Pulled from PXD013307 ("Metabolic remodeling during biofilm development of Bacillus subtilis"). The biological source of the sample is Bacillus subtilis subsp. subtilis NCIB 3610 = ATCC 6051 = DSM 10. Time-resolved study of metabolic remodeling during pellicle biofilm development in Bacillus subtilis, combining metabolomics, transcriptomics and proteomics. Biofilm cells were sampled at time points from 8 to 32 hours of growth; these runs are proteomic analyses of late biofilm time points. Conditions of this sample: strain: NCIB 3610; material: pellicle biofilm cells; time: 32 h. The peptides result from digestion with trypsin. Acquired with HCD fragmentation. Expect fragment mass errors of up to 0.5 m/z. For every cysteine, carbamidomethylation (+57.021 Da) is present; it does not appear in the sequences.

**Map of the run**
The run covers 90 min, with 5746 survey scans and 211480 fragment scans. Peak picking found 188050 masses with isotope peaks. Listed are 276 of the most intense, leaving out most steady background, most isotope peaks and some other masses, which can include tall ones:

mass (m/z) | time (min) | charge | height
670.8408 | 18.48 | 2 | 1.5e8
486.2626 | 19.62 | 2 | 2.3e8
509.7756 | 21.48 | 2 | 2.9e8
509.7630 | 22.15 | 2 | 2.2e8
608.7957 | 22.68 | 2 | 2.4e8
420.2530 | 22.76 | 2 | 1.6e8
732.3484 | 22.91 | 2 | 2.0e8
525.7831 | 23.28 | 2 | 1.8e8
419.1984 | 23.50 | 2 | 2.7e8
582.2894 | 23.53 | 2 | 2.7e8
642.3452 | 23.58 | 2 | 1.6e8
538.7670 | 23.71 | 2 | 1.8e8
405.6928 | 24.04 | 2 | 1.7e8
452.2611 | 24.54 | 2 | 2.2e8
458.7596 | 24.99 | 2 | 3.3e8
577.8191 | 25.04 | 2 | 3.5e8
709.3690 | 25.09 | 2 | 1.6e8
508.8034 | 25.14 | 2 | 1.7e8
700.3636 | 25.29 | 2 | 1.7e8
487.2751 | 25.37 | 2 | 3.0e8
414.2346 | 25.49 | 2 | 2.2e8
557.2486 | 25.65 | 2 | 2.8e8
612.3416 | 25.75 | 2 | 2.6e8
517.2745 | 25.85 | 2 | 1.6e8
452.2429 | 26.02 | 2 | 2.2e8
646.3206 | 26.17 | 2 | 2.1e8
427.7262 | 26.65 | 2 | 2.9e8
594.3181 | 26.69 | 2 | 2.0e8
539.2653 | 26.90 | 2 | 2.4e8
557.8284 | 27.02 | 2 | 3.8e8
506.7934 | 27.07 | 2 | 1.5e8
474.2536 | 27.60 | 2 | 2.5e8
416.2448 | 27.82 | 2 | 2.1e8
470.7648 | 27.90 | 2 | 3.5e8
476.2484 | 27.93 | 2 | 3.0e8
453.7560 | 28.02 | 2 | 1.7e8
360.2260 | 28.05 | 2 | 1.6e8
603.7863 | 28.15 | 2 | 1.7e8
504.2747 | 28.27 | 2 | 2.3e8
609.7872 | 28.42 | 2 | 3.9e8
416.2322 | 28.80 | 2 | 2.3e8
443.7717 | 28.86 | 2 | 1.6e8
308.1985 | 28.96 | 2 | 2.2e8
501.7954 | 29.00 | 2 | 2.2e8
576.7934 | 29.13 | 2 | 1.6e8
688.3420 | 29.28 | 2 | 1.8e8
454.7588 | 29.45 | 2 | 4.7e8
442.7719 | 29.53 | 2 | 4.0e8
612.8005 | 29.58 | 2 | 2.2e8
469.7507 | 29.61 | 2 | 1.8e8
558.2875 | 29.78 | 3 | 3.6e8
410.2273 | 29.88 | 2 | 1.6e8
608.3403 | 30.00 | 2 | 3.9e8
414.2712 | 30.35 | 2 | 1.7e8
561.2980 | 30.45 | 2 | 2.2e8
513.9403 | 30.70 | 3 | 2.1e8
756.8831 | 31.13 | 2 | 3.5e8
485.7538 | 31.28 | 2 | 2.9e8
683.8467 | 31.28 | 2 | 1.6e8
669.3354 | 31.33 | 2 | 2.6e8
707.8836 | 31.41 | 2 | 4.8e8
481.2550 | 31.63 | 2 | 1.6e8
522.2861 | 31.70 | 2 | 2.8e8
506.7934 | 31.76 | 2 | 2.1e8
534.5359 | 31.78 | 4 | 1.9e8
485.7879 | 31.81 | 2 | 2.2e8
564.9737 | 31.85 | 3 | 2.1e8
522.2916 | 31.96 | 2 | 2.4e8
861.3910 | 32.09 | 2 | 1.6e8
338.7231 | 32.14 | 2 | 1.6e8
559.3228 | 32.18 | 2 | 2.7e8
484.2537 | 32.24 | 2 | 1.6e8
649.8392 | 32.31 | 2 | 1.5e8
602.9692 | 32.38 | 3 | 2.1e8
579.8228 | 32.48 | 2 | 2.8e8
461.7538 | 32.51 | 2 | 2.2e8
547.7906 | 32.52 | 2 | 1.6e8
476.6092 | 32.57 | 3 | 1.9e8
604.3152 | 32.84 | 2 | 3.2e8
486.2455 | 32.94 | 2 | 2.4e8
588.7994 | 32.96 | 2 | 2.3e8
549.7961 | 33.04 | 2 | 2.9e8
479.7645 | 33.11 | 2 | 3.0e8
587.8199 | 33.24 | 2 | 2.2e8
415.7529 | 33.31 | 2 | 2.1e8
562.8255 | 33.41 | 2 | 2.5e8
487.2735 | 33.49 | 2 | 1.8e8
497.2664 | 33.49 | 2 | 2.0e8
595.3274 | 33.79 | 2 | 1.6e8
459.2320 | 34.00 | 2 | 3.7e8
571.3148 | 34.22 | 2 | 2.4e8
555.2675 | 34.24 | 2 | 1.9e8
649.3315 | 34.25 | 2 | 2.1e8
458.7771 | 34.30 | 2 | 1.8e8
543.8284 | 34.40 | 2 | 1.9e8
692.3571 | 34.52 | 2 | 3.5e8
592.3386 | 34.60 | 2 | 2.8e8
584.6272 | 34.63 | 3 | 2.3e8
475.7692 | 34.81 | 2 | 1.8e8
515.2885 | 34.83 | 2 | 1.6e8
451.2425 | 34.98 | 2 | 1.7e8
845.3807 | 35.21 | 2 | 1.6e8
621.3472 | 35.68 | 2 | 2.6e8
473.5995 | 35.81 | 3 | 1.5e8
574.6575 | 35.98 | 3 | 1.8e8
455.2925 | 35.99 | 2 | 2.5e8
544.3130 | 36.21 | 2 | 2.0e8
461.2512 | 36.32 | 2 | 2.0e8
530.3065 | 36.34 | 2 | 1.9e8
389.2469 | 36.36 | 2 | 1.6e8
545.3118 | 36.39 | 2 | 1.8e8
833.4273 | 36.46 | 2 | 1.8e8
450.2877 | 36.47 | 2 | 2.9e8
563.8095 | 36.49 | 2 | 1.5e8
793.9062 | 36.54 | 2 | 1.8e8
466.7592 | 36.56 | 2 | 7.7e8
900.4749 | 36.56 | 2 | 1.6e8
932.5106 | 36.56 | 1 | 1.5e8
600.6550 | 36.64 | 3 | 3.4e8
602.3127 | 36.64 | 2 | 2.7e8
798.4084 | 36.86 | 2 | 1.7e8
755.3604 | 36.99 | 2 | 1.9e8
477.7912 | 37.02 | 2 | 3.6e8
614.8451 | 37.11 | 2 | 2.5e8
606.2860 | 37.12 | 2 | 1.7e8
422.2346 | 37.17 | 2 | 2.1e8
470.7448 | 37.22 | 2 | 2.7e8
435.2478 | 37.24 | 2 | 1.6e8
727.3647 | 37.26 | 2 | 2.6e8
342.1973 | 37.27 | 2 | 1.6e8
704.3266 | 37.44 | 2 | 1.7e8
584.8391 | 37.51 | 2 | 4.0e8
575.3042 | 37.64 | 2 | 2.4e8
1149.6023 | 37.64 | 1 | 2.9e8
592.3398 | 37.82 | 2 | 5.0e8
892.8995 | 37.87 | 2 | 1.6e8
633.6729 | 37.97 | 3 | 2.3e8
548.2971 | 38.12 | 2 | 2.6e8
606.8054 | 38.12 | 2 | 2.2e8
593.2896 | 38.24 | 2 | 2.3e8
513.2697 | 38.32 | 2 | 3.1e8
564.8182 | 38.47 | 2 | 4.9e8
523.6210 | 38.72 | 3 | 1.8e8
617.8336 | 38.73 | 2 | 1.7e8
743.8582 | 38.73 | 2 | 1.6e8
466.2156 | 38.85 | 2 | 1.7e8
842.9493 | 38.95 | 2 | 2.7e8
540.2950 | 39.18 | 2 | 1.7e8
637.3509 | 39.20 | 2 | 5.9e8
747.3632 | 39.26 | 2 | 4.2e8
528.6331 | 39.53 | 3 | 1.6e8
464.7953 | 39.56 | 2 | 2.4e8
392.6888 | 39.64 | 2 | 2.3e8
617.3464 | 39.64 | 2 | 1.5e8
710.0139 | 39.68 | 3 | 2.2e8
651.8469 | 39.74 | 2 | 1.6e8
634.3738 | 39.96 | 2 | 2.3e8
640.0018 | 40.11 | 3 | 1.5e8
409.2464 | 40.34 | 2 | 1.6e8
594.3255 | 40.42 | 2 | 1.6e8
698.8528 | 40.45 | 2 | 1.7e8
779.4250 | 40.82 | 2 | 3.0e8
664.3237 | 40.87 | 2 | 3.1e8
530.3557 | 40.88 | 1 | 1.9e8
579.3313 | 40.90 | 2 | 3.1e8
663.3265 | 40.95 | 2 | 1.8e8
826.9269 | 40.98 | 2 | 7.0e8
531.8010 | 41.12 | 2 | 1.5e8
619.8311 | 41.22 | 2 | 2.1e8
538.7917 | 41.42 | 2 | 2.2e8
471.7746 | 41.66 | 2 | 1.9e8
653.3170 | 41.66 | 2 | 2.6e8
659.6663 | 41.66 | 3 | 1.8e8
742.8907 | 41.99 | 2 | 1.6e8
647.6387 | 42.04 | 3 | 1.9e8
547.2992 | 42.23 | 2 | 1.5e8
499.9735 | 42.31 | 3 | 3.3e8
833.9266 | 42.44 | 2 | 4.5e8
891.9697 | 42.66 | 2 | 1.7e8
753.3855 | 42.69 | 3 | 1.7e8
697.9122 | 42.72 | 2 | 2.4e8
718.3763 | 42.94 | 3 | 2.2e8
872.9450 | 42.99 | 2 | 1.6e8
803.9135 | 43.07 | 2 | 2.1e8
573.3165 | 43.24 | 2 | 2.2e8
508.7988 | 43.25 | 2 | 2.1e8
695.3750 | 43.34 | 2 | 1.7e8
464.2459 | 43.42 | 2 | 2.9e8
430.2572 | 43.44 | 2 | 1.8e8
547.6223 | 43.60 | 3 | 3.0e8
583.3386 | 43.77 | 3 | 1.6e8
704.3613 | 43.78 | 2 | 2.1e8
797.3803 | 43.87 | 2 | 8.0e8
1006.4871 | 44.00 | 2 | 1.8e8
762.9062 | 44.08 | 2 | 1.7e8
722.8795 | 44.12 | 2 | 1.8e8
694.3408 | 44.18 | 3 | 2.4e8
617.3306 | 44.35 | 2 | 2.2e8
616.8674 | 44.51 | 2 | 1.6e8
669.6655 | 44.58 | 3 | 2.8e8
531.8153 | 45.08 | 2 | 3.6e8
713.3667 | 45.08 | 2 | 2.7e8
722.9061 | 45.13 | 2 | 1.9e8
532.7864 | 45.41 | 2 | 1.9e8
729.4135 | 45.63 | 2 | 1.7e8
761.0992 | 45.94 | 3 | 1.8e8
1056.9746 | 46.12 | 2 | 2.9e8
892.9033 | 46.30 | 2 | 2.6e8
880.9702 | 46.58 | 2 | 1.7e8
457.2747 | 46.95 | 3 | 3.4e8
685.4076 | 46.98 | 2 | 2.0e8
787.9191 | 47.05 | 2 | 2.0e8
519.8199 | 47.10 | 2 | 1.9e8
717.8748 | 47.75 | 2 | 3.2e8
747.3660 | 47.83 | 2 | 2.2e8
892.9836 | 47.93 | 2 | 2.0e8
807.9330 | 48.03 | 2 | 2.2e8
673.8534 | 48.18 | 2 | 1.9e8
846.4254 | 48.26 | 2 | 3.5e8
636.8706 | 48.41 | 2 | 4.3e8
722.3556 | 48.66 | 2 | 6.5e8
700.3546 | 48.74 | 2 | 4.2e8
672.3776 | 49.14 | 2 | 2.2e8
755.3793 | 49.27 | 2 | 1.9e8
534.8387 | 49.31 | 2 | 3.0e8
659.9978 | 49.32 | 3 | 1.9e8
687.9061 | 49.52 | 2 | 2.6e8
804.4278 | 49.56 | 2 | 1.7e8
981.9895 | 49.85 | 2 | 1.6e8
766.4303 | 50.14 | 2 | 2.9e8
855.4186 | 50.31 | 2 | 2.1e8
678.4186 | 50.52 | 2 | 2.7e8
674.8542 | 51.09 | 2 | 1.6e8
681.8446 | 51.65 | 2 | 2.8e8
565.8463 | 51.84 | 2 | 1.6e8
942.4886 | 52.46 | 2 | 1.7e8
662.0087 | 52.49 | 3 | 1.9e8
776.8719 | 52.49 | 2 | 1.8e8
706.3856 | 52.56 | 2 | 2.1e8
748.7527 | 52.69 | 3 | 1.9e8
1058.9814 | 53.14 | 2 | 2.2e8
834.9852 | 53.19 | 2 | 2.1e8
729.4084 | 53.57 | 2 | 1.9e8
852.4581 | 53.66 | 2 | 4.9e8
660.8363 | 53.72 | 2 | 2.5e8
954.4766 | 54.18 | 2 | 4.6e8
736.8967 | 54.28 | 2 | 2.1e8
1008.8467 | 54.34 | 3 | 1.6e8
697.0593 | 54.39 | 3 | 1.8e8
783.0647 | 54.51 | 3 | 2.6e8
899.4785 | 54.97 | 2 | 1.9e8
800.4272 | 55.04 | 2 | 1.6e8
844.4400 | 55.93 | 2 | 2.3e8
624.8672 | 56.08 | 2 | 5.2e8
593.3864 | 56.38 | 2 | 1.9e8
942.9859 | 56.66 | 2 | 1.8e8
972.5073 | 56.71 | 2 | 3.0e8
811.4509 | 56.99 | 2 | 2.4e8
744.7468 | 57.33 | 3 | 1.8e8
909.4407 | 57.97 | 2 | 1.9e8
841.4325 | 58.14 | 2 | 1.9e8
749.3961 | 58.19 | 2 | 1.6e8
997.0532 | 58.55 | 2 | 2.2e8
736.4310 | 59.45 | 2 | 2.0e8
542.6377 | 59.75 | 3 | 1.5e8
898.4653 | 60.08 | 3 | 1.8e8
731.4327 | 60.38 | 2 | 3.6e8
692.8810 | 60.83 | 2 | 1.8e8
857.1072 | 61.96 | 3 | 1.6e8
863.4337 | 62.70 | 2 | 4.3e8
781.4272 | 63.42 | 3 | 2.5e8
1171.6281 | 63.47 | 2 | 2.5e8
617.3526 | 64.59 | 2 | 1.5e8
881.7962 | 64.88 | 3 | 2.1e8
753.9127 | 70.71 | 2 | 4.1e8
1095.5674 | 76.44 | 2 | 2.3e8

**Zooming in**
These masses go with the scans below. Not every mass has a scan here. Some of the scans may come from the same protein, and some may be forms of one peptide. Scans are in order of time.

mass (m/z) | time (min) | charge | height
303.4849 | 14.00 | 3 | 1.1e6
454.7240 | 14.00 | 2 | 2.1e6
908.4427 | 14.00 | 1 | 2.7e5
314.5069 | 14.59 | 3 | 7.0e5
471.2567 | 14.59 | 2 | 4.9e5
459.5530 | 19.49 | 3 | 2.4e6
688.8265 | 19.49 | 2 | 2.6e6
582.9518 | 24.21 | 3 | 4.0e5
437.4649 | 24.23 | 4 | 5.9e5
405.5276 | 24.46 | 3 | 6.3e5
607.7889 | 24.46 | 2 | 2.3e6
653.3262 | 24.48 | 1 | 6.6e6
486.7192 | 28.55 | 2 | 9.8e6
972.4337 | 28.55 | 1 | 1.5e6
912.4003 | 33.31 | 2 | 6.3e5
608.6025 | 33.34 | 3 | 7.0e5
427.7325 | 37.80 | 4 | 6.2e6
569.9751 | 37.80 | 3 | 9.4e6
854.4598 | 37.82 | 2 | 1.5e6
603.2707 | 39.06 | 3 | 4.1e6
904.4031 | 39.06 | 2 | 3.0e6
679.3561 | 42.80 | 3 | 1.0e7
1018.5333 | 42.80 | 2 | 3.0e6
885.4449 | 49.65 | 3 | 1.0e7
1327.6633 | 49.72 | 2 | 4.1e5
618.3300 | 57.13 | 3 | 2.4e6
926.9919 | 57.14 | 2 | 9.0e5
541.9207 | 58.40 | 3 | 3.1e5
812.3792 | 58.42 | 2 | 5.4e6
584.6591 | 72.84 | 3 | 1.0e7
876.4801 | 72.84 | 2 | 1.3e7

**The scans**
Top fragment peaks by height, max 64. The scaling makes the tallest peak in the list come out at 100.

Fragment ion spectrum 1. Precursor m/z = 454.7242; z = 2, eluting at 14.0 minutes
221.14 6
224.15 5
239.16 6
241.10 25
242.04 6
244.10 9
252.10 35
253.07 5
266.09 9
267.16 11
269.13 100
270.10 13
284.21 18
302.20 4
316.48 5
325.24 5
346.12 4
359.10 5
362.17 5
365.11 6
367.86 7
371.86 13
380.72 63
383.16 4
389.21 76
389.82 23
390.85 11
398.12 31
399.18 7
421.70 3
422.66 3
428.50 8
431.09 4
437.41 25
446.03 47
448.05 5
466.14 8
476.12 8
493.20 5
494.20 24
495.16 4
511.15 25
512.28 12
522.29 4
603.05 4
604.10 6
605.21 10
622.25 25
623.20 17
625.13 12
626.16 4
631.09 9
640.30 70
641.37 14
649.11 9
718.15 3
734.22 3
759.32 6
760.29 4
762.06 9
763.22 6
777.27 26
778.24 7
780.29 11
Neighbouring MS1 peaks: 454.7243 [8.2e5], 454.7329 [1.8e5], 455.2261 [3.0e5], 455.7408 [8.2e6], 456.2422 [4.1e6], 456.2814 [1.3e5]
Ions assigned:
ion	m/z
y2 +HK	284.21
y5 +ELN	640.30
y6 +H	777.27
y6^2+	389.21
b2 +MH	269.13
b5 +ELN	625.13
y2-18	266.09
y2-17	267.16
y5-18	622.25
y6-18	759.32
a2	241.10
y3 or b3	398.12
y4 or b4	511.15
p-18^2+	446.03
b5 isotope	626.16
y5 isotope	641.37
y6 isotope	778.24
Rank 1: MHELNHK
Reliability: 0.99
Protein: N-acetyl-S-(2-succino)cysteine monooxygenase (scmK, P54950)

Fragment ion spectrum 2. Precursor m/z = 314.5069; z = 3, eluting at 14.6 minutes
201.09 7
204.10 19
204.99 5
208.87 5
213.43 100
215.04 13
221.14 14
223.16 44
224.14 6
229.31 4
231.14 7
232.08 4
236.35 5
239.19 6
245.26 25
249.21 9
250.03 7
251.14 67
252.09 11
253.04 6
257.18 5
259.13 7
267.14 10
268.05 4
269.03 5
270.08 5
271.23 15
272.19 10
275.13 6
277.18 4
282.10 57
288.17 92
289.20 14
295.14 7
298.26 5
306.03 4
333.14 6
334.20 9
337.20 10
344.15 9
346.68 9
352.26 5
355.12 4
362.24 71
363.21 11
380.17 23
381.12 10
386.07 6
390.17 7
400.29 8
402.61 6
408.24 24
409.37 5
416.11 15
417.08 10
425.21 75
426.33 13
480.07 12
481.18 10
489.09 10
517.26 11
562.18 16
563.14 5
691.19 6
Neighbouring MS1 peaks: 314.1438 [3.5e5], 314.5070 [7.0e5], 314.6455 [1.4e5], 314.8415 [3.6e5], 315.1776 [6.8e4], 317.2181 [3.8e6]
Ions assigned:
ion	m/z
y2 +LR	288.17
y3 +H	425.21
y4^2+ +H	282.10
y5^2+ +E	346.68
b2 +HL	251.14
b3 +E	380.17
b4 +H	517.26
b4^2+	259.13
y3-17	408.24
b3-18	362.24
a2	223.16
a3	352.26
b3-18 isotope	363.21
y3-17 isotope	409.37
y3 isotope	426.33
Rank 1: HLEHHLR
Reliability: 0.99
Protein: N-acetyl-S-(2-succino)cysteine monooxygenase (scmK, P54950)

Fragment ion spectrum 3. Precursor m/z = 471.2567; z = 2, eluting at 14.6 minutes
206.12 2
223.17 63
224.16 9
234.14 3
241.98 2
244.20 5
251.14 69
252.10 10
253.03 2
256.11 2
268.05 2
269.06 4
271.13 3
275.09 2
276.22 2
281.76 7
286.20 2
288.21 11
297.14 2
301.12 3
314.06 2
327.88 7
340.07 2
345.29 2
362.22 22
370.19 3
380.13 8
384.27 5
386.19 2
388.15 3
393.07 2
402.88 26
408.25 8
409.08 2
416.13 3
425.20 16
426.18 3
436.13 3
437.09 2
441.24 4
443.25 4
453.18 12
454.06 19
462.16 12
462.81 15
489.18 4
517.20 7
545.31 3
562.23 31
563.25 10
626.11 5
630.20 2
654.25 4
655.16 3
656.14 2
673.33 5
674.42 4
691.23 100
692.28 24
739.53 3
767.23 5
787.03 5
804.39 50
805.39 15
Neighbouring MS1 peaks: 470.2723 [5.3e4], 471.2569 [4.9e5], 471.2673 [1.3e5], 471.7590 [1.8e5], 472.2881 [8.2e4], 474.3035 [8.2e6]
The same neutral mass as scan 2, in a different charge state and at about the same time. Shared peaks include that scan's b2, b3, b4, y2 and y3.
Ions assigned:
ion	m/z
y2 +LR	288.21
y3 +H	425.20
y4 +H	562.23
y5 +E	691.23
y6 +L	804.39
y6^2+	402.88
b2 +HL	251.14
b3 +E	380.13
b4 +H	517.20
b5 +H	654.25
y2-17	271.13
y5-18	673.33
b3-18	362.22
a2	223.17
p-18^2+	462.16
y3 isotope	426.18
y4 isotope	563.25
y5 isotope	692.28
y6 isotope	805.39
Rank 1: HLEHHLR
Reliability: 0.99
Protein: N-acetyl-S-(2-succino)cysteine monooxygenase (scmK, P54950)

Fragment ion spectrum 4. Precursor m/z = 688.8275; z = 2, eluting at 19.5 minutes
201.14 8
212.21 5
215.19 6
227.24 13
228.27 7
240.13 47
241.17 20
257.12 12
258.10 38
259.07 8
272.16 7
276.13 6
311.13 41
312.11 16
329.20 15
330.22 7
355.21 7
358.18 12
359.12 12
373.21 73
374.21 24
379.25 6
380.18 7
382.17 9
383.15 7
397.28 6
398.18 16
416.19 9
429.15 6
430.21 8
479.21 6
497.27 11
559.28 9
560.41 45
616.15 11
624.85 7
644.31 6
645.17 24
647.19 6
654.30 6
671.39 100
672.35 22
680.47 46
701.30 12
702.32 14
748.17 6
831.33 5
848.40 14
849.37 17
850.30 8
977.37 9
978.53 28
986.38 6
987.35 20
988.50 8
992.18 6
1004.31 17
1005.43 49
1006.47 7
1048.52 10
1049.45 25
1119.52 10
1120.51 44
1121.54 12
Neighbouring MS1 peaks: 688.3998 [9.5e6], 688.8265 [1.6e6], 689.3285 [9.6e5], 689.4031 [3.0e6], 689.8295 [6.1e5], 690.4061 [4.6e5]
Ions assigned:
ion	m/z
y2 +EK	276.13
y3 +P	373.21
y5 +RD	644.31
y6 +G	701.30
y7 +F	848.40
y8 +E	977.37
y9 +A	1048.52
y10 +A	1119.52
y10^2+	560.41
b2 +EQ	258.10
b3 +A	329.20
b9	1004.31
y3-18	355.21
y7-17	831.33
b2-18	240.13
b3-18	311.13
b4-18	382.17
b9-18	986.38
b9-17	987.35
y3 isotope	374.21
b9-17 isotope	988.50
Rank 1: EQAAEFGRDPEK
Reliability: 0.99
Protein: N-acetyl-S-(2-succino)cysteine monooxygenase (scmK, P54950)

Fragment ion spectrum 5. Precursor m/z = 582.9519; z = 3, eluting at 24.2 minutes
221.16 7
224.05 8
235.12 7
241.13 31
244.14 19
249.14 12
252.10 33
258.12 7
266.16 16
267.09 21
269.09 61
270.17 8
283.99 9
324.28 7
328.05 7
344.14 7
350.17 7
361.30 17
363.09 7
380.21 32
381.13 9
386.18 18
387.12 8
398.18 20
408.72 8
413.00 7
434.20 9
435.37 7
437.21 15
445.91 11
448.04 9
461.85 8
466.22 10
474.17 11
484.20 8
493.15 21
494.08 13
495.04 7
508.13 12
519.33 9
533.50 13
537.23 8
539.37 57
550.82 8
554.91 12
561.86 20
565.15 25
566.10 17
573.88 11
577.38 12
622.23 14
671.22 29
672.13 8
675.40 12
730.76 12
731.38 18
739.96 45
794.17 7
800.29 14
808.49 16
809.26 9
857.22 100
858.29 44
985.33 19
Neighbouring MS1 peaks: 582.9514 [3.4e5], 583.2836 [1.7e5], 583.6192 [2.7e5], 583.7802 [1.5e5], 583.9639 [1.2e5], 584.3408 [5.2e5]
Ions assigned:
ion	m/z
y3 +SVR	361.30
y4 +F	508.13
y5 +Y	671.22
y6 +E	800.29
y7 +G	857.22
y8 +K	985.33
y9^2+ +H	561.86
y10^3+ +N	413.00
y11^2+ +L	675.40
y12^2+ +E	739.96
y13^2+ +H	808.49
b2 +MH	269.09
b3 +E	398.18
b7^2+	445.91
b8^2+ +G	474.17
y3-17	344.14
y8-18^2+	484.20
a2	241.13
y8^2+ or b4-18	493.15
y5 isotope	672.13
y7 isotope	858.29
Rank 1: MHELNHKGEYFSVR
Reliability: 0.99
Protein: N-acetyl-S-(2-succino)cysteine monooxygenase (scmK, P54950)

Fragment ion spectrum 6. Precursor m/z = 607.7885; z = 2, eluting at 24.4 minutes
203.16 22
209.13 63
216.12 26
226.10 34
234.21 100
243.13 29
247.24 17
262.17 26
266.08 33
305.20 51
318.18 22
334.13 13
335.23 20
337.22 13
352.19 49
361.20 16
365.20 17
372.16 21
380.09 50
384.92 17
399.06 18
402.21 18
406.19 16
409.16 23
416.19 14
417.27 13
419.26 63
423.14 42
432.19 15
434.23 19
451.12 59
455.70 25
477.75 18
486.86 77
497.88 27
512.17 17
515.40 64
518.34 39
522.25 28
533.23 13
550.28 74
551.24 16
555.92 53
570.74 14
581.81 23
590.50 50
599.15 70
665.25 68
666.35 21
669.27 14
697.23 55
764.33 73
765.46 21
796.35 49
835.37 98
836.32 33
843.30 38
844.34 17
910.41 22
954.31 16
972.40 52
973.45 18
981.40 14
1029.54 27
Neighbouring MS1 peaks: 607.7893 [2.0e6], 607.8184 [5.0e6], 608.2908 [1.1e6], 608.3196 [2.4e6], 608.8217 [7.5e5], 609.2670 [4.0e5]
Ions assigned:
ion	m/z
y2 +DK	262.17
y3 +F	409.16
y7	843.30
y8 +E	972.40
y8^2+	486.86
b2 +NK	243.13
b3 +E	372.16
y8-18	954.31
b2-17	226.10
b5-18	512.17
p-18^2+	599.15
y7 isotope	844.34
y8 isotope	973.45
Rank 1: NKETGEFFDK
Reliability: 0.99
Protein: N-acetyl-S-(2-succino)cysteine monooxygenase (scmK, P54950)

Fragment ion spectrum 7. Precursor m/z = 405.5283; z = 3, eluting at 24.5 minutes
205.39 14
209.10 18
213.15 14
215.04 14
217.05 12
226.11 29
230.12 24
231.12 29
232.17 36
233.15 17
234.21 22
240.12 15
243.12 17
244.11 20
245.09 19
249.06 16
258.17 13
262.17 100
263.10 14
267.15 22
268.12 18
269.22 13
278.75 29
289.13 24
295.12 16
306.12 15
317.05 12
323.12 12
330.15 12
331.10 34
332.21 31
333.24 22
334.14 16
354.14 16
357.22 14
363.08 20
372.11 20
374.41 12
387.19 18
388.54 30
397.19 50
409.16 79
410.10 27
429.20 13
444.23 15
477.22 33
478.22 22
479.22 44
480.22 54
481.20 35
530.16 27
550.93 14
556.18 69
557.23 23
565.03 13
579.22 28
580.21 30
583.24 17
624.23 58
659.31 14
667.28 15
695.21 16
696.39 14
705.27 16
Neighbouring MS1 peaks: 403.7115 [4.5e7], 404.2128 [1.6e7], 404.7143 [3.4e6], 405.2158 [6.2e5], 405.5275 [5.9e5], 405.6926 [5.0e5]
Same neutral mass as scan 6, in a different charge state and at about the same time. Recurring here: that scan's b2, b3, y2 and y3.
Ions assigned:
ion	m/z
y2 +DK	262.17
y3 +F	409.16
y4 +F	556.18
y9^2+	550.93
b2 +NK	243.12
b3 +E	372.11
b5 +TG	530.16
b6 +E	659.31
b6^2+	330.15
b8^2+ +FF	477.22
b3-18	354.14
y3 isotope	410.10
y4 isotope	557.23
Rank 1: NKETGEFFDK
Reliability: 0.99
Protein: N-acetyl-S-(2-succino)cysteine monooxygenase (scmK, P54950)

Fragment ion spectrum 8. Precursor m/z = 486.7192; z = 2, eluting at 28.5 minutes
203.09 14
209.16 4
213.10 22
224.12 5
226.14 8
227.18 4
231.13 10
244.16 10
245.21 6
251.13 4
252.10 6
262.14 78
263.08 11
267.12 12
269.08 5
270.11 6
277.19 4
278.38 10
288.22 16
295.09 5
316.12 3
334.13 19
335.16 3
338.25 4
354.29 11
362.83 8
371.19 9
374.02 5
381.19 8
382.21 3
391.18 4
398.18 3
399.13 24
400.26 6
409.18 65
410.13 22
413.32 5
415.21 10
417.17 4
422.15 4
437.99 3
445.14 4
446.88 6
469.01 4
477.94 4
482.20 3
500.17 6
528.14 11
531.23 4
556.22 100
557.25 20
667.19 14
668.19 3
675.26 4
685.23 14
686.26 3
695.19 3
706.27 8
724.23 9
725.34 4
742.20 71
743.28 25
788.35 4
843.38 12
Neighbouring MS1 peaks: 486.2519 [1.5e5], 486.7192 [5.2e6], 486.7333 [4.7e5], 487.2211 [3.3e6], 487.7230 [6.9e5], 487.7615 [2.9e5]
Against scan 6, the neutral mass is about 242.14 Da lighter. Shared peaks include scan 6's y2, y3 and y7.
Ions assigned:
ion	m/z
y2 +DK	262.14
y3 +F	409.18
y4 +F	556.22
y5 +E	685.23
y6 +G	742.20
y7 +T	843.38
y7^2+	422.15
b2 +ET	231.13
b3 +G	288.22
b4 +E	417.17
y2-18	244.16
y3-18	391.18
y6-18^2+	362.83
b2-18	213.10
b3-18	270.11
b4-18	399.13
a2	203.09
b4-18 isotope	400.26
y3 isotope	410.13
y4 isotope	557.25
y5 isotope	686.26
y6 isotope	743.28
Rank 1: ETGEFFDK
Reliability: 0.99
Protein: N-acetyl-S-(2-succino)cysteine monooxygenase (scmK, P54950)

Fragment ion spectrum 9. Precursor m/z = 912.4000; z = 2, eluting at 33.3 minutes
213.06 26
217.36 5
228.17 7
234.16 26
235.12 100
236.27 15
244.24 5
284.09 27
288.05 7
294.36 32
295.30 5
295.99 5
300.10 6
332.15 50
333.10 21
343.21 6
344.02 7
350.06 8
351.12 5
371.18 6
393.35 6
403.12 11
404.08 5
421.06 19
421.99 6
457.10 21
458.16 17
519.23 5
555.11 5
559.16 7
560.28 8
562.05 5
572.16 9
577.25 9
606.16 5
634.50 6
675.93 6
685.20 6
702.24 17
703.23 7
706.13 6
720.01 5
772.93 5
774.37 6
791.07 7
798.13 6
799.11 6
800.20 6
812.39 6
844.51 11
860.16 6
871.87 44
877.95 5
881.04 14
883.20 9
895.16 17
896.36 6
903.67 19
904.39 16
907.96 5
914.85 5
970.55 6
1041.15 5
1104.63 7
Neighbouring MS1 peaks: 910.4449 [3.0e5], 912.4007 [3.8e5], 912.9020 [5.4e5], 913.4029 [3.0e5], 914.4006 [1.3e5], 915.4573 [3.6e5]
Ions assigned:
ion	m/z
y3 +YFK	457.10
y4 +D	572.16
y5 +L	685.20
b2 +HP	235.12
b3 +D	350.06
b4 +A	421.06
y4-17	555.11
b3-18	332.15
b4-18	403.12
b7-18	702.24
a6	577.25
b4 isotope	421.99
Rank 1: HPDAPSDASM[Oxidation]NLDYFK
Reliability: 0.99
Protein: N-acetyl-S-(2-succino)cysteine monooxygenase (scmK, P54950)

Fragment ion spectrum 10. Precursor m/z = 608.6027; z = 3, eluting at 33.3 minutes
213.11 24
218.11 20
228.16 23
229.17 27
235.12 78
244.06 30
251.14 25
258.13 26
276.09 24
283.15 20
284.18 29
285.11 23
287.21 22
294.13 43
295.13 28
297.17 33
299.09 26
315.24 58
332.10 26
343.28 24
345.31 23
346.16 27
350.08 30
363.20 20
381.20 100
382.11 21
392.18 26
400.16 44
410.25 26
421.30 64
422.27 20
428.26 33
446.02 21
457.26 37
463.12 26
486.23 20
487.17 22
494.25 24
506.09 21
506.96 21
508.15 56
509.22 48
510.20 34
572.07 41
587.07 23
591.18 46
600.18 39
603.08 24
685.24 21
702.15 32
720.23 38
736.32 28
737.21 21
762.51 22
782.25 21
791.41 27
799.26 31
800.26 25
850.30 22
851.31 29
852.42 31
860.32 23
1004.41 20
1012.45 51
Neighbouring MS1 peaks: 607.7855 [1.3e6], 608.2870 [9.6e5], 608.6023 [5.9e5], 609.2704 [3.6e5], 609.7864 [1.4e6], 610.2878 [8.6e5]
Same neutral mass as scan 9, at another charge and at about the same time. Recurring here: scan 9's b2, b3, b4, y3, y4 and y5.
Ions assigned:
ion	m/z
y2 +FK	294.13
y3 +Y	457.26
y4 +D	572.07
y5 +L	685.24
y5^2+	343.28
y6 +N	799.26
y6^2+	400.16
b2 +HP	235.12
b3 +D	350.08
b4 +A	421.30
b7 +PSD	720.23
b8 +A	791.41
y2-18	276.09
y6-17	782.25
b3-18	332.10
b9-18	860.32
y12^2+ or b7-18	702.15
b4 isotope	422.27
Rank 1: HPDAPSDASM[Oxidation]NLDYFK
Reliability: 0.99
Protein: N-acetyl-S-(2-succino)cysteine monooxygenase (scmK, P54950)

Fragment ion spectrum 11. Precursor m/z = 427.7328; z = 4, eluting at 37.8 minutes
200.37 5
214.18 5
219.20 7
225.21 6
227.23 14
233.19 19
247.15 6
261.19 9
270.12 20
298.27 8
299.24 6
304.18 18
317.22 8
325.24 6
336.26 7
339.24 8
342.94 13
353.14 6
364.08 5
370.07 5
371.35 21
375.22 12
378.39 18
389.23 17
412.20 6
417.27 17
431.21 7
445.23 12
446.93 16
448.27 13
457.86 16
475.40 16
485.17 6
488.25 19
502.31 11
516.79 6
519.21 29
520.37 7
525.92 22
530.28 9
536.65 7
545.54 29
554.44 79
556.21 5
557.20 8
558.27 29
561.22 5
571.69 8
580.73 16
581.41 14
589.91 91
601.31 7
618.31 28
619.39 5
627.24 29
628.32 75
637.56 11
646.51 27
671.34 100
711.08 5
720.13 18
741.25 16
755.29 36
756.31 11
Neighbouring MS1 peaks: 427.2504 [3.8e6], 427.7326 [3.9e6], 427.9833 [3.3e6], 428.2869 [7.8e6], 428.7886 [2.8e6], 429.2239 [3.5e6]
Ions assigned:
ion	m/z
y3 +SWR	448.27
y4 +A	519.21
y5 +V	618.31
y6 +H	755.29
y6^2+	378.39
y7^2+ +H	446.93
y8^2+ +G	475.40
y9^2+ +T	525.92
y10^2+ +G	554.44
y11^2+ +A	589.91
y12^2+ +L	646.51
y13^2+ +F	720.13
b3 +LGV	270.12
b4 +F	417.27
b5 +L	530.28
b8-18^2+	371.35
a4	389.23
y4 isotope	520.37
y5 isotope	619.39
y6 isotope	756.31
Rank 1: LGVFLAGTGHHVASWR
Reliability: 0.99
Protein: N-acetyl-S-(2-succino)cysteine monooxygenase (scmK, P54950)

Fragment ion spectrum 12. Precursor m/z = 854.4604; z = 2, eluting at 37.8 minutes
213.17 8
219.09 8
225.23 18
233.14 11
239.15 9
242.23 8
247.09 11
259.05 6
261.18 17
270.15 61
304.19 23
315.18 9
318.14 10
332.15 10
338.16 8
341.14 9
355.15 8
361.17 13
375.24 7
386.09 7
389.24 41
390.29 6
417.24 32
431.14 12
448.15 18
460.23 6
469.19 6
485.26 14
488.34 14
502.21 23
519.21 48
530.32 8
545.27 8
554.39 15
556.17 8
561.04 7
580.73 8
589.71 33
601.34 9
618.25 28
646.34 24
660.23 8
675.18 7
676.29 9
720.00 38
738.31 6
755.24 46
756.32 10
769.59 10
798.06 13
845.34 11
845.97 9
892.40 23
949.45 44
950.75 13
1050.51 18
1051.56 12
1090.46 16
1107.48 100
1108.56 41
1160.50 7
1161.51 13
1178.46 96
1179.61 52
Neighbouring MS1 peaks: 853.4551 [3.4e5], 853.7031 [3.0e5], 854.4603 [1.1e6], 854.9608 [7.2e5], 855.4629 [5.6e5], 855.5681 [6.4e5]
The same neutral mass as scan 11, in a different charge state and at about the same time. Shared peaks include that scan's y3, y4, y5, y6, y10^2+, y11^2+, y12^2+ and y13^2+.
Ions assigned:
ion	m/z
y2 +WR	361.17
y3 +S	448.15
y4 +A	519.21
y5 +V	618.25
y6 +H	755.24
y7 +H	892.40
y8 +G	949.45
y9 +T	1050.51
y10 +G	1107.48
y10^2+	554.39
y11 +A	1178.46
y11^2+	589.71
y12^2+ +L	646.34
y13^2+ +F	720.00
y14^2+ +V	769.59
y15^2+ +G	798.06
b3 +LGV	270.15
b4 +F	417.24
b5 +L	530.32
b6 +A	601.34
y3-17	431.14
y6-17	738.31
y11-18	1160.50
y11-17	1161.51
a3	242.23
a4	389.24
y4-17 or a5	502.21
b11 or y10-17	1090.46
p-18^2+	845.34
y6 isotope	756.32
y9 isotope	1051.56
y10 isotope	1108.56
y11 isotope	1179.61
Rank 1: LGVFLAGTGHHVASWR
Reliability: 0.99
Protein: N-acetyl-S-(2-succino)cysteine monooxygenase (scmK, P54950)

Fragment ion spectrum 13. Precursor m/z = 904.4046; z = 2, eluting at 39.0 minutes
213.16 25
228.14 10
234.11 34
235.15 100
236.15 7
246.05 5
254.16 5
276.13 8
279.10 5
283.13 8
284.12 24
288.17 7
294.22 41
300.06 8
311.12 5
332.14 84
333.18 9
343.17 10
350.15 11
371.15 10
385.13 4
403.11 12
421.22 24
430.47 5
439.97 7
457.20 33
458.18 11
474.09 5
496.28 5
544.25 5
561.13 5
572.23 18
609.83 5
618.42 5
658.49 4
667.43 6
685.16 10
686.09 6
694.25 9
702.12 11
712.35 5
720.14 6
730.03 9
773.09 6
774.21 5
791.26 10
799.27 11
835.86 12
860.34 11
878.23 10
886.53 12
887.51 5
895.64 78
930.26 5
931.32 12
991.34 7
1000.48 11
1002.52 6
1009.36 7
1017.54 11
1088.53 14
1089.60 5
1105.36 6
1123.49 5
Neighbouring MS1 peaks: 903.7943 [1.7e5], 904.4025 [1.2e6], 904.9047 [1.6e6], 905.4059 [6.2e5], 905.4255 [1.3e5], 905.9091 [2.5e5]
Relative to scan 9, this peptide measures about 15.99 Da lighter. Shared peaks include scan 9's b2, b3, b4, y3 and y4.
Ions assigned:
ion	m/z
y2 +FK	294.22
y3 +Y	457.20
y4 +D	572.23
y6 +NL	799.27
y8 +SM	1017.54
y9 +A	1088.53
y12^2+ +PSD	694.25
y13^2+ +A	730.03
y15^2+ +PD	835.86
b2 +HP	235.15
b3 +D	350.15
b4 +A	421.22
b8	791.26
b9 +S	878.23
b10 +M	1009.36
b11 +N	1123.49
y2-18	276.13
y8-17	1000.48
b3-18	332.14
b4-18	403.11
b9-18	860.34
b10-18	991.34
b11-18	1105.36
p-18^2+	895.64
y3 isotope	458.18
y9 isotope	1089.60
Rank 1: HPDAPSDASMNLDYFK
Reliability: 0.99
Protein: N-acetyl-S-(2-succino)cysteine monooxygenase (scmK, P54950)

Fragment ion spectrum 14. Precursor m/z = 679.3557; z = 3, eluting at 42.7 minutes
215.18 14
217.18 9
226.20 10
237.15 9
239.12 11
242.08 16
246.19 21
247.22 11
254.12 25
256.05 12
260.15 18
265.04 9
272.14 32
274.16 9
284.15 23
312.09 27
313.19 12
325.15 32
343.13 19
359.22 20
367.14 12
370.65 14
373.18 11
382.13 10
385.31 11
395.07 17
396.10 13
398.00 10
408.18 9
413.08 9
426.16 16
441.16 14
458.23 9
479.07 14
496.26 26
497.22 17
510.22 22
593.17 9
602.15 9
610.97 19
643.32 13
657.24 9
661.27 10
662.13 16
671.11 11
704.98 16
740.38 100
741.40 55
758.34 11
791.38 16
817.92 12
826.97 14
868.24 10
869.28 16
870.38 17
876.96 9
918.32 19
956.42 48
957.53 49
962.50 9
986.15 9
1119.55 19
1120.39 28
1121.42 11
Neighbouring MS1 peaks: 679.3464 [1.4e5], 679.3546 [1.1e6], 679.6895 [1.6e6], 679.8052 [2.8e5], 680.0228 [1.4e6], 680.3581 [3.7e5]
Ions assigned:
ion	m/z
y2 +AR	246.19
y3 +I	359.22
y4 +H	496.26
y5 +F	643.32
y6 +P	740.38
y6^2+	370.65
y7 +E	869.28
y8 +S	956.42
y9 +Y	1119.55
y10^2+ +T	610.97
y11^2+ +T	661.27
y12^2+ +S	704.98
y14^2+ +TA	791.38
y16^2+ +TA	876.96
b3 +IGL	284.15
b4 +T	385.31
y6 isotope	741.40
Rank 1: IGLTATASTTYSEPFHIAR
Reliability: 0.99
Protein: N-acetyl-S-(2-succino)cysteine monooxygenase (scmK, P54950)

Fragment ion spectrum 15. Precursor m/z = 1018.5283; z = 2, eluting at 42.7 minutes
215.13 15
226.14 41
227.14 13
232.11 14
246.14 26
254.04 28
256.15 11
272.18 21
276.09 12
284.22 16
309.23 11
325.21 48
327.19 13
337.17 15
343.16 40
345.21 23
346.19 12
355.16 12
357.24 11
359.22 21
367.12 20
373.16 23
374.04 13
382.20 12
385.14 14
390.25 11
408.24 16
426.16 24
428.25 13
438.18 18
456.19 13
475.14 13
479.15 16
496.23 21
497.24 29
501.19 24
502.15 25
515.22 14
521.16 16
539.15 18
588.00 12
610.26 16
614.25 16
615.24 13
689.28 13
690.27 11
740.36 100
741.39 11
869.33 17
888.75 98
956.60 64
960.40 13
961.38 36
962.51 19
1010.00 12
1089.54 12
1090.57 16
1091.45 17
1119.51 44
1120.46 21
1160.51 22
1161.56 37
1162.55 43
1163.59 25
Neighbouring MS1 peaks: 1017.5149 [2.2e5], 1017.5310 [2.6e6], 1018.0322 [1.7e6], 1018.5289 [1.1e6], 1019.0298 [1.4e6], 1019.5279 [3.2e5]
Same neutral mass as scan 14, in a different charge state and at about the same time. Recurring here: scan 14's b4, y2, y3, y4, y6, y7, y8 and y9.
Ions assigned:
ion	m/z
y2 +AR	246.14
y3 +I	359.22
y4 +H	496.23
y6 +PF	740.36
y7 +E	869.33
y8 +S	956.60
y9 +Y	1119.51
b3 +IGL	284.22
b4 +T	385.14
b5 +A	456.19
b4-18	367.12
b5-18	438.18
b7-18	610.26
a3	256.15
a4	357.24
a5	428.25
y6 isotope	741.39
y9 isotope	1120.46
Rank 1: IGLTATASTTYSEPFHIAR
Reliability: 0.99
Protein: N-acetyl-S-(2-succino)cysteine monooxygenase (scmK, P54950)

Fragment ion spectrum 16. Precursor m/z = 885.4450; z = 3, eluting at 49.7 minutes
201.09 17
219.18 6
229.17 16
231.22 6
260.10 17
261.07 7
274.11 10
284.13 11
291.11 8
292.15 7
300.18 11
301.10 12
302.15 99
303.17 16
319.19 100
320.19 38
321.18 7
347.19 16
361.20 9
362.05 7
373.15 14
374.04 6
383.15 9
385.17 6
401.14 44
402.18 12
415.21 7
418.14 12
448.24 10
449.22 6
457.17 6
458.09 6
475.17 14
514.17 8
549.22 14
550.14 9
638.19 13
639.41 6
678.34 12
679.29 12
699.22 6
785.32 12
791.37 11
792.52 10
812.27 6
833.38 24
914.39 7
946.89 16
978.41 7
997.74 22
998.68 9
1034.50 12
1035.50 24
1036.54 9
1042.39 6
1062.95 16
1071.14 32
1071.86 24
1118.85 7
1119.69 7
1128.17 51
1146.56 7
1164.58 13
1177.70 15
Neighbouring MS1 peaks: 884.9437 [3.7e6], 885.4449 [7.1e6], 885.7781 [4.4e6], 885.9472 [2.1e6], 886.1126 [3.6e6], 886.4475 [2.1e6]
Ions assigned:
ion	m/z
y2 +IK	260.10
y3 +S	347.19
y4 +Q	475.17
y5 +Y	638.19
y6 +F	785.32
y7 +E	914.39
y8 +Q	1042.39
y16^2+	946.89
y17^2+ +T	997.74
y18^2+ +F	1071.14
b3 +TAE	302.15
b4 +V	401.14
b4^2+	201.09
b5 +I	514.17
b8 +FTA	833.38
y4-18	457.17
b3-18	284.13
b4-18	383.15
a3	274.11
a4	373.15
b4 isotope	402.18
Rank 1: TAEVIFTAQNHLESAQEFYQSIK
Reliability: 0.99
Protein: N-acetyl-S-(2-succino)cysteine monooxygenase (scmK, P54950)

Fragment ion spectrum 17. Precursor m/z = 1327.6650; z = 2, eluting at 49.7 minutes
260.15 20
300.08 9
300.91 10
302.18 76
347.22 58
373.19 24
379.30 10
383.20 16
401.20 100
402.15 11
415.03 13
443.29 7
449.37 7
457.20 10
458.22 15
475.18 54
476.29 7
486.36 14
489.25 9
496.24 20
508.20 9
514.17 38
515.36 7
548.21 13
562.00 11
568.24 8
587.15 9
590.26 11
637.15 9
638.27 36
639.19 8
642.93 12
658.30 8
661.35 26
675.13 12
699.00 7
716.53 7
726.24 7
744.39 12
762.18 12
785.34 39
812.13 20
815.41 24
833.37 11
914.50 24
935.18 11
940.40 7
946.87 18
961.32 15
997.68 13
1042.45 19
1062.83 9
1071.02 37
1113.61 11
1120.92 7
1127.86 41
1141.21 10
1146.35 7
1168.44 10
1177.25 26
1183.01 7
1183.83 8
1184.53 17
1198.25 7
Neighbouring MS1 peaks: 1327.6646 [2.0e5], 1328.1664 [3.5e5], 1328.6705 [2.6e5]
Same neutral mass as scan 16, in a different charge state and at about the same time. The peaks in common include scan 16's y4, y5, y6, y7, y8, y16^2+, y17^2+ and y18^2+.
Ions assigned:
ion	m/z
y2 +IK	260.15
y3 +S	347.22
y4 +Q	475.18
y5 +Y	638.27
y6 +F	785.34
y7 +E	914.50
y8 +Q	1042.45
y9 +A	1113.61
y16^2+	946.87
y17^2+ +T	997.68
y18^2+ +F	1071.02
y19^2+ +I	1127.86
y20^2+ +V	1177.25
b3 +TAE	302.18
b4 +V	401.20
b5 +I	514.17
b6 +F	661.35
b8 +TA	833.37
b9 +Q	961.32
b21^2+	1198.25
y4-18	457.20
y4-17	458.22
b4-18	383.20
b5-18	496.24
b7-18	744.39
b8-18	815.41
a4	373.19
a11	1184.53
b4 isotope	402.15
y4 isotope	476.29
b5 isotope	515.36
y5 isotope	639.19
Rank 1: TAEVIFTAQNHLESAQEFYQSIK
Reliability: 0.99
Protein: N-acetyl-S-(2-succino)cysteine monooxygenase (scmK, P54950)

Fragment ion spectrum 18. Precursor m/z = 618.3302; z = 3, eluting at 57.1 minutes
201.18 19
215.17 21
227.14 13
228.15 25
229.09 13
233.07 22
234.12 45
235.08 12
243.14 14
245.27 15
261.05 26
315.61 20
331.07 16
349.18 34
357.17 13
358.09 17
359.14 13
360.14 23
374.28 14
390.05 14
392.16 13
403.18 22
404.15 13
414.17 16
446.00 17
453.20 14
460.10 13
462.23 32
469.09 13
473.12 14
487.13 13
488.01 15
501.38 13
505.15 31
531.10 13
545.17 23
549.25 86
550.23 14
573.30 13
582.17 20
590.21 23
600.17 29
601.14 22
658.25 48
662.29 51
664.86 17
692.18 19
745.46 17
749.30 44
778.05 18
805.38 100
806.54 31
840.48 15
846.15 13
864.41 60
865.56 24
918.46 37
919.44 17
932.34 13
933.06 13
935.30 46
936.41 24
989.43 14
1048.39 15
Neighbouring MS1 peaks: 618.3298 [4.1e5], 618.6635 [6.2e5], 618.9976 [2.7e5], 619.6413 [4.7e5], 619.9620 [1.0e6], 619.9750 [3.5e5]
Ions assigned:
ion	m/z
y2 +SK	234.12
y3 +D	349.18
y4 +I	462.23
y5 +S	549.25
y6 +L	662.29
y7 +S	749.30
y8 +D	864.41
y9 +A	935.30
y14^2+	778.05
b4	414.17
b5 +M	545.17
b6 +L	658.25
b7 +F	805.38
b7^2+	403.18
b8 +L	918.46
b9 +A	989.43
y3-18	331.07
y5 isotope	550.23
b7 isotope	806.54
y8 isotope	865.56
b8 isotope	919.44
y9 isotope	936.41
Rank 1: GKLDMLFLADSLSIDSK
Reliability: 0.99
Protein: N-acetyl-S-(2-succino)cysteine monooxygenase (scmK, P54950)

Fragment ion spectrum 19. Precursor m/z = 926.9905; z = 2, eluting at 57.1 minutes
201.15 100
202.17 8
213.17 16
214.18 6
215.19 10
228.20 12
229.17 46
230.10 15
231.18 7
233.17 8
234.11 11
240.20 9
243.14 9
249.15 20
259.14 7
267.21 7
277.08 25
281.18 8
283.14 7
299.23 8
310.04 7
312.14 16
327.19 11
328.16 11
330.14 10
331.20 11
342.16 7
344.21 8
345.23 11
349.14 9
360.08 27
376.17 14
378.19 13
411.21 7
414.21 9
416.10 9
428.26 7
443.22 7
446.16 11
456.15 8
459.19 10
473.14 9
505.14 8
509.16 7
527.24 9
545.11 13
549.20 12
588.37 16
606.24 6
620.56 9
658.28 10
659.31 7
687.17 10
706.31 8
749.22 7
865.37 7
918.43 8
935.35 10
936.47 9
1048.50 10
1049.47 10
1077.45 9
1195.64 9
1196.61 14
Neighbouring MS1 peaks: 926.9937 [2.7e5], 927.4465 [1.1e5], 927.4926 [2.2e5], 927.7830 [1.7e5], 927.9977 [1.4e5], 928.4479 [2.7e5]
Same neutral mass as scan 18, at another charge and at about the same time. The peaks in common include that scan's b4, b5, b6, y2, y3, y5, y7 and y9.
Ions assigned:
ion	m/z
y2 +SK	234.11
y3 +D	349.14
y5 +SI	549.20
y7 +SL	749.22
y9 +AD	935.35
y10 +L	1048.50
y11 +F	1195.64
b3 +GKL	299.23
b4 +D	414.21
b5 +M	545.11
b6 +L	658.28
b3-18	281.18
b5-18	527.24
Rank 1: GKLDMLFLADSLSIDSK
Reliability: 0.99
Protein: N-acetyl-S-(2-succino)cysteine monooxygenase (scmK, P54950)

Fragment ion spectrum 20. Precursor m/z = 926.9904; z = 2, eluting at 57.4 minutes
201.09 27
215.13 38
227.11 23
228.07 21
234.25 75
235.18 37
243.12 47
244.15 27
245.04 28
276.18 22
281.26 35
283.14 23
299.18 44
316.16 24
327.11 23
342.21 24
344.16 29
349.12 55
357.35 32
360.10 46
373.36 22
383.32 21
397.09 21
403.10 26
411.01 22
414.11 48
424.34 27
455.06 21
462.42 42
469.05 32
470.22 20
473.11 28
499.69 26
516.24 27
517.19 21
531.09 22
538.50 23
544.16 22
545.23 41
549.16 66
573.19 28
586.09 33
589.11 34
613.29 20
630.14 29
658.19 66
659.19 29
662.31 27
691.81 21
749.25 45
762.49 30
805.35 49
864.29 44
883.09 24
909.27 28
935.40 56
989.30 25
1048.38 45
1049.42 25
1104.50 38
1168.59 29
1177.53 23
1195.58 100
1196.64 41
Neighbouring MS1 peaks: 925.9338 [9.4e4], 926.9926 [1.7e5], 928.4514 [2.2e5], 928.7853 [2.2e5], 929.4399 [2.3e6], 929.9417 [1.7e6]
Same precursor as scan 19 and at about the same time. Recurring here: scan 19's b6, y2, y3, y5, y7, y9, y10 and y11.
Ions assigned:
ion	m/z
y2 +SK	234.25
y3 +D	349.12
y4 +I	462.42
y5 +S	549.16
y6 +L	662.31
y7 +S	749.25
y8 +D	864.29
y9 +A	935.40
y10 +L	1048.38
y11 +F	1195.58
b3 +GKL	299.18
b4 +D	414.11
b5 +M	545.23
b6 +L	658.19
b7 +F	805.35
b9 +LA	989.30
b10 +D	1104.50
y11-18	1177.53
b3-18	281.26
b4-17	397.09
b6 isotope	659.19
y10 isotope	1049.42
y11 isotope	1196.64
Rank 1: GKLDMLFLADSLSIDSK
Reliability: 0.99
Protein: N-acetyl-S-(2-succino)cysteine monooxygenase (scmK, P54950)

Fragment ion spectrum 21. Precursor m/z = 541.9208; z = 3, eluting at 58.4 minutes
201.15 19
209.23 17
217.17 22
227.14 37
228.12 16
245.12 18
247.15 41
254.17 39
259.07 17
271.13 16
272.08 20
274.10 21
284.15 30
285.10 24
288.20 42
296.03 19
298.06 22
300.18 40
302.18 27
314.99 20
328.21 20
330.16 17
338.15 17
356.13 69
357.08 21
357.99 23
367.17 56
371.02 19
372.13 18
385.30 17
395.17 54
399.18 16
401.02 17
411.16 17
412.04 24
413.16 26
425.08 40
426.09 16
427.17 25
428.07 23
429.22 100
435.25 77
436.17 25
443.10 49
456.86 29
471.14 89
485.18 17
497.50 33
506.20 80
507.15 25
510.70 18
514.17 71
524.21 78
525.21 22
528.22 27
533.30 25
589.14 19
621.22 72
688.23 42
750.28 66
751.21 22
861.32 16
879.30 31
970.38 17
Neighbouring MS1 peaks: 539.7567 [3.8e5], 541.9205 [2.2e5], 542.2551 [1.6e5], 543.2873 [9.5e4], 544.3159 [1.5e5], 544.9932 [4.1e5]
Ions assigned:
ion	m/z
y2 +IR	288.20
y3 +F	435.25
y4 +A	506.20
y5 +D	621.22
y6 +E	750.28
y7 +E	879.30
y8^2+ +W	533.30
y2-17	271.13
y3 isotope	436.17
y4 isotope	507.15
y6 isotope	751.21
Rank 1: GLWDSWEEDAFIR
Reliability: 0.99
Protein: N-acetyl-S-(2-succino)cysteine monooxygenase (scmK, P54950)

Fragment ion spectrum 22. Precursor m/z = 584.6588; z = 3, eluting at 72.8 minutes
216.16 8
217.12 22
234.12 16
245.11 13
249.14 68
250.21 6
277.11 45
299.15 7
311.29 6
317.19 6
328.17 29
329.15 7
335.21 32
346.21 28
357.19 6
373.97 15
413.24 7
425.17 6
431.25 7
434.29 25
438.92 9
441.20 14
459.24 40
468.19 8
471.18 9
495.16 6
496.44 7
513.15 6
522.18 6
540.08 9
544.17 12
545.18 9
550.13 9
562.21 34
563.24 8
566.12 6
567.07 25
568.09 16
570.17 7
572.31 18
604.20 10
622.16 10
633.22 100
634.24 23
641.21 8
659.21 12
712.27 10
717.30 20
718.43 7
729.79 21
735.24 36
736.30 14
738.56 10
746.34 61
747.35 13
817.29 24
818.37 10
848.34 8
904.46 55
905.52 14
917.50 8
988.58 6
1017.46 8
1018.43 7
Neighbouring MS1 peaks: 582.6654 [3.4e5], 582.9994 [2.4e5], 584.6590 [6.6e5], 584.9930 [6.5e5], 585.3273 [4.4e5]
Ions assigned:
ion	m/z
y2 +SK	234.12
y3 +T	335.21
y4 +V	434.29
y5 +Q	562.21
y6 +A	633.22
y7 +L	746.34
y8 +A	817.29
y9 +S	904.46
y10 +L	1017.46
y14^2+	738.56
b2 +FE	277.11
b5 +PFT	622.16
b6 +L	735.24
b7 +L	848.34
b8^2+ +S	468.19
y2-18	216.16
y2-17	217.12
y5-18	544.17
b5-18	604.20
b6-18	717.30
b8-18^2+	459.24
a2	249.14
a3	346.21
b3 or y7^2+	373.97
y5 isotope	563.24
y6 isotope	634.24
b6-18 isotope	718.43
b6 isotope	736.30
y7 isotope	747.35
y8 isotope	818.37
y9 isotope	905.52
Rank 1: FEPFTLLSALAQVTSK
Reliability: 0.99
Protein: N-acetyl-S-(2-succino)cysteine monooxygenase (scmK, P54950)

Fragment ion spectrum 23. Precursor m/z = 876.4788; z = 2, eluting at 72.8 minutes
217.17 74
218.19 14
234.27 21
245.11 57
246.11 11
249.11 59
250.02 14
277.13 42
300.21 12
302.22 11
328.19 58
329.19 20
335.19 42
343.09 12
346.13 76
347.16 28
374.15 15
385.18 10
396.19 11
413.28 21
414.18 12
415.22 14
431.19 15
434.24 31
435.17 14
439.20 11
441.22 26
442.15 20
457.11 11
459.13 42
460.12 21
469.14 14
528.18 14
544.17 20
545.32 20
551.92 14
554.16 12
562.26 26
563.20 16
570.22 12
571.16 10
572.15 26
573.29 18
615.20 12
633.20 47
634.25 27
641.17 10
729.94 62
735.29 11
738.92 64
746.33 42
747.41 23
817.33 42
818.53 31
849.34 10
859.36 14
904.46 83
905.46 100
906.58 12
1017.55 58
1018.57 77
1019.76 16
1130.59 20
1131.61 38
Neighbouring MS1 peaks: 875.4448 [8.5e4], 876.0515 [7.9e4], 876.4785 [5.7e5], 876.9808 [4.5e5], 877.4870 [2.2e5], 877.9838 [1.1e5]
Same neutral mass as scan 22, at another charge and at about the same time. The peaks in common include scan 22's y4, y5, y6, y7, y8, y9, y10 and y14^2+.
Ions assigned:
ion	m/z
y3 +TSK	335.19
y4 +V	434.24
y5 +Q	562.26
y6 +A	633.20
y7 +L	746.33
y8 +A	817.33
y9 +S	904.46
y10 +L	1017.55
y11 +L	1130.59
y14^2+ +PFT	738.92
b2 +FE	277.13
b3 +P	374.15
b6 +FTL	735.29
a2	249.11
a3	346.13
y7 isotope	747.41
Rank 1: FEPFTLLSALAQVTSK
Reliability: 0.90
Protein: N-acetyl-S-(2-succino)cysteine monooxygenase (scmK, P54950)

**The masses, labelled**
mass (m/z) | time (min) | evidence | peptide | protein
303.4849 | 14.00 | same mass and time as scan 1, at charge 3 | MHELNHK | scmK
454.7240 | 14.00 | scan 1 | MHELNHK | scmK
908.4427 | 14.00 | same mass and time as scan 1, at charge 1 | MHELNHK | scmK
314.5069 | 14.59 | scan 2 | HLEHHLR | scmK
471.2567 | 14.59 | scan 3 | HLEHHLR | scmK
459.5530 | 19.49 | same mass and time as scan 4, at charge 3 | EQAAEFGRDPEK | scmK
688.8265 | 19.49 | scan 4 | EQAAEFGRDPEK | scmK
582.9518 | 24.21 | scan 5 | MHELNHKGEYFSVR | scmK
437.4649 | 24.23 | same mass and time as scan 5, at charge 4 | MHELNHKGEYFSVR | scmK
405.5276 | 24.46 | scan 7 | NKETGEFFDK | scmK
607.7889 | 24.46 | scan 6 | NKETGEFFDK | scmK
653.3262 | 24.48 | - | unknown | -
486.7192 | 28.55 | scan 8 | ETGEFFDK | scmK
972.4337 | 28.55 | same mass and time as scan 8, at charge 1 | ETGEFFDK | scmK
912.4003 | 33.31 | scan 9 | HPDAPSDASM[Oxidation]NLDYFK | scmK
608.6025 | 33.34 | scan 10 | HPDAPSDASM[Oxidation]NLDYFK | scmK
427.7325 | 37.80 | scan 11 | LGVFLAGTGHHVASWR | scmK
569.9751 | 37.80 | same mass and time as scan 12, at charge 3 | LGVFLAGTGHHVASWR | scmK
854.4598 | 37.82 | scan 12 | LGVFLAGTGHHVASWR | scmK
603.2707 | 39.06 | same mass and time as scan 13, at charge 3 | HPDAPSDASMNLDYFK | scmK
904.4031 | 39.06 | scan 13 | HPDAPSDASMNLDYFK | scmK
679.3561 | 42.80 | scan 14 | IGLTATASTTYSEPFHIAR | scmK
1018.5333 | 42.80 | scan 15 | IGLTATASTTYSEPFHIAR | scmK
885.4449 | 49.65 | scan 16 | TAEVIFTAQNHLESAQEFYQSIK | scmK
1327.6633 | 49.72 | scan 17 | TAEVIFTAQNHLESAQEFYQSIK | scmK
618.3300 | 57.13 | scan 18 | GKLDMLFLADSLSIDSK | scmK
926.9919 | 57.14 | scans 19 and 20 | GKLDMLFLADSLSIDSK | scmK
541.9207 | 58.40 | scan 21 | GLWDSWEEDAFIR | scmK
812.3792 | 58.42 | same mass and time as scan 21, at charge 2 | GLWDSWEEDAFIR | scmK
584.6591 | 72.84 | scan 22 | FEPFTLLSALAQVTSK | scmK
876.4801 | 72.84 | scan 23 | FEPFTLLSALAQVTSK | scmK

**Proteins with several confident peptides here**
- Scans 1, 2, 3, 4, 5, 6, 7, 8, 9, 10, 11, 12, 13, 14, 15, 16, 17, 18, 19, 20, 21, 22 and 23: 13 peptides of N-acetyl-S-(2-succino)cysteine monooxygenase (scmK, P54950). These scans cover residues 10-41, 50-66, 75-109, 143-149, 162-184, 187-200 and 231-265 of its 441 residues.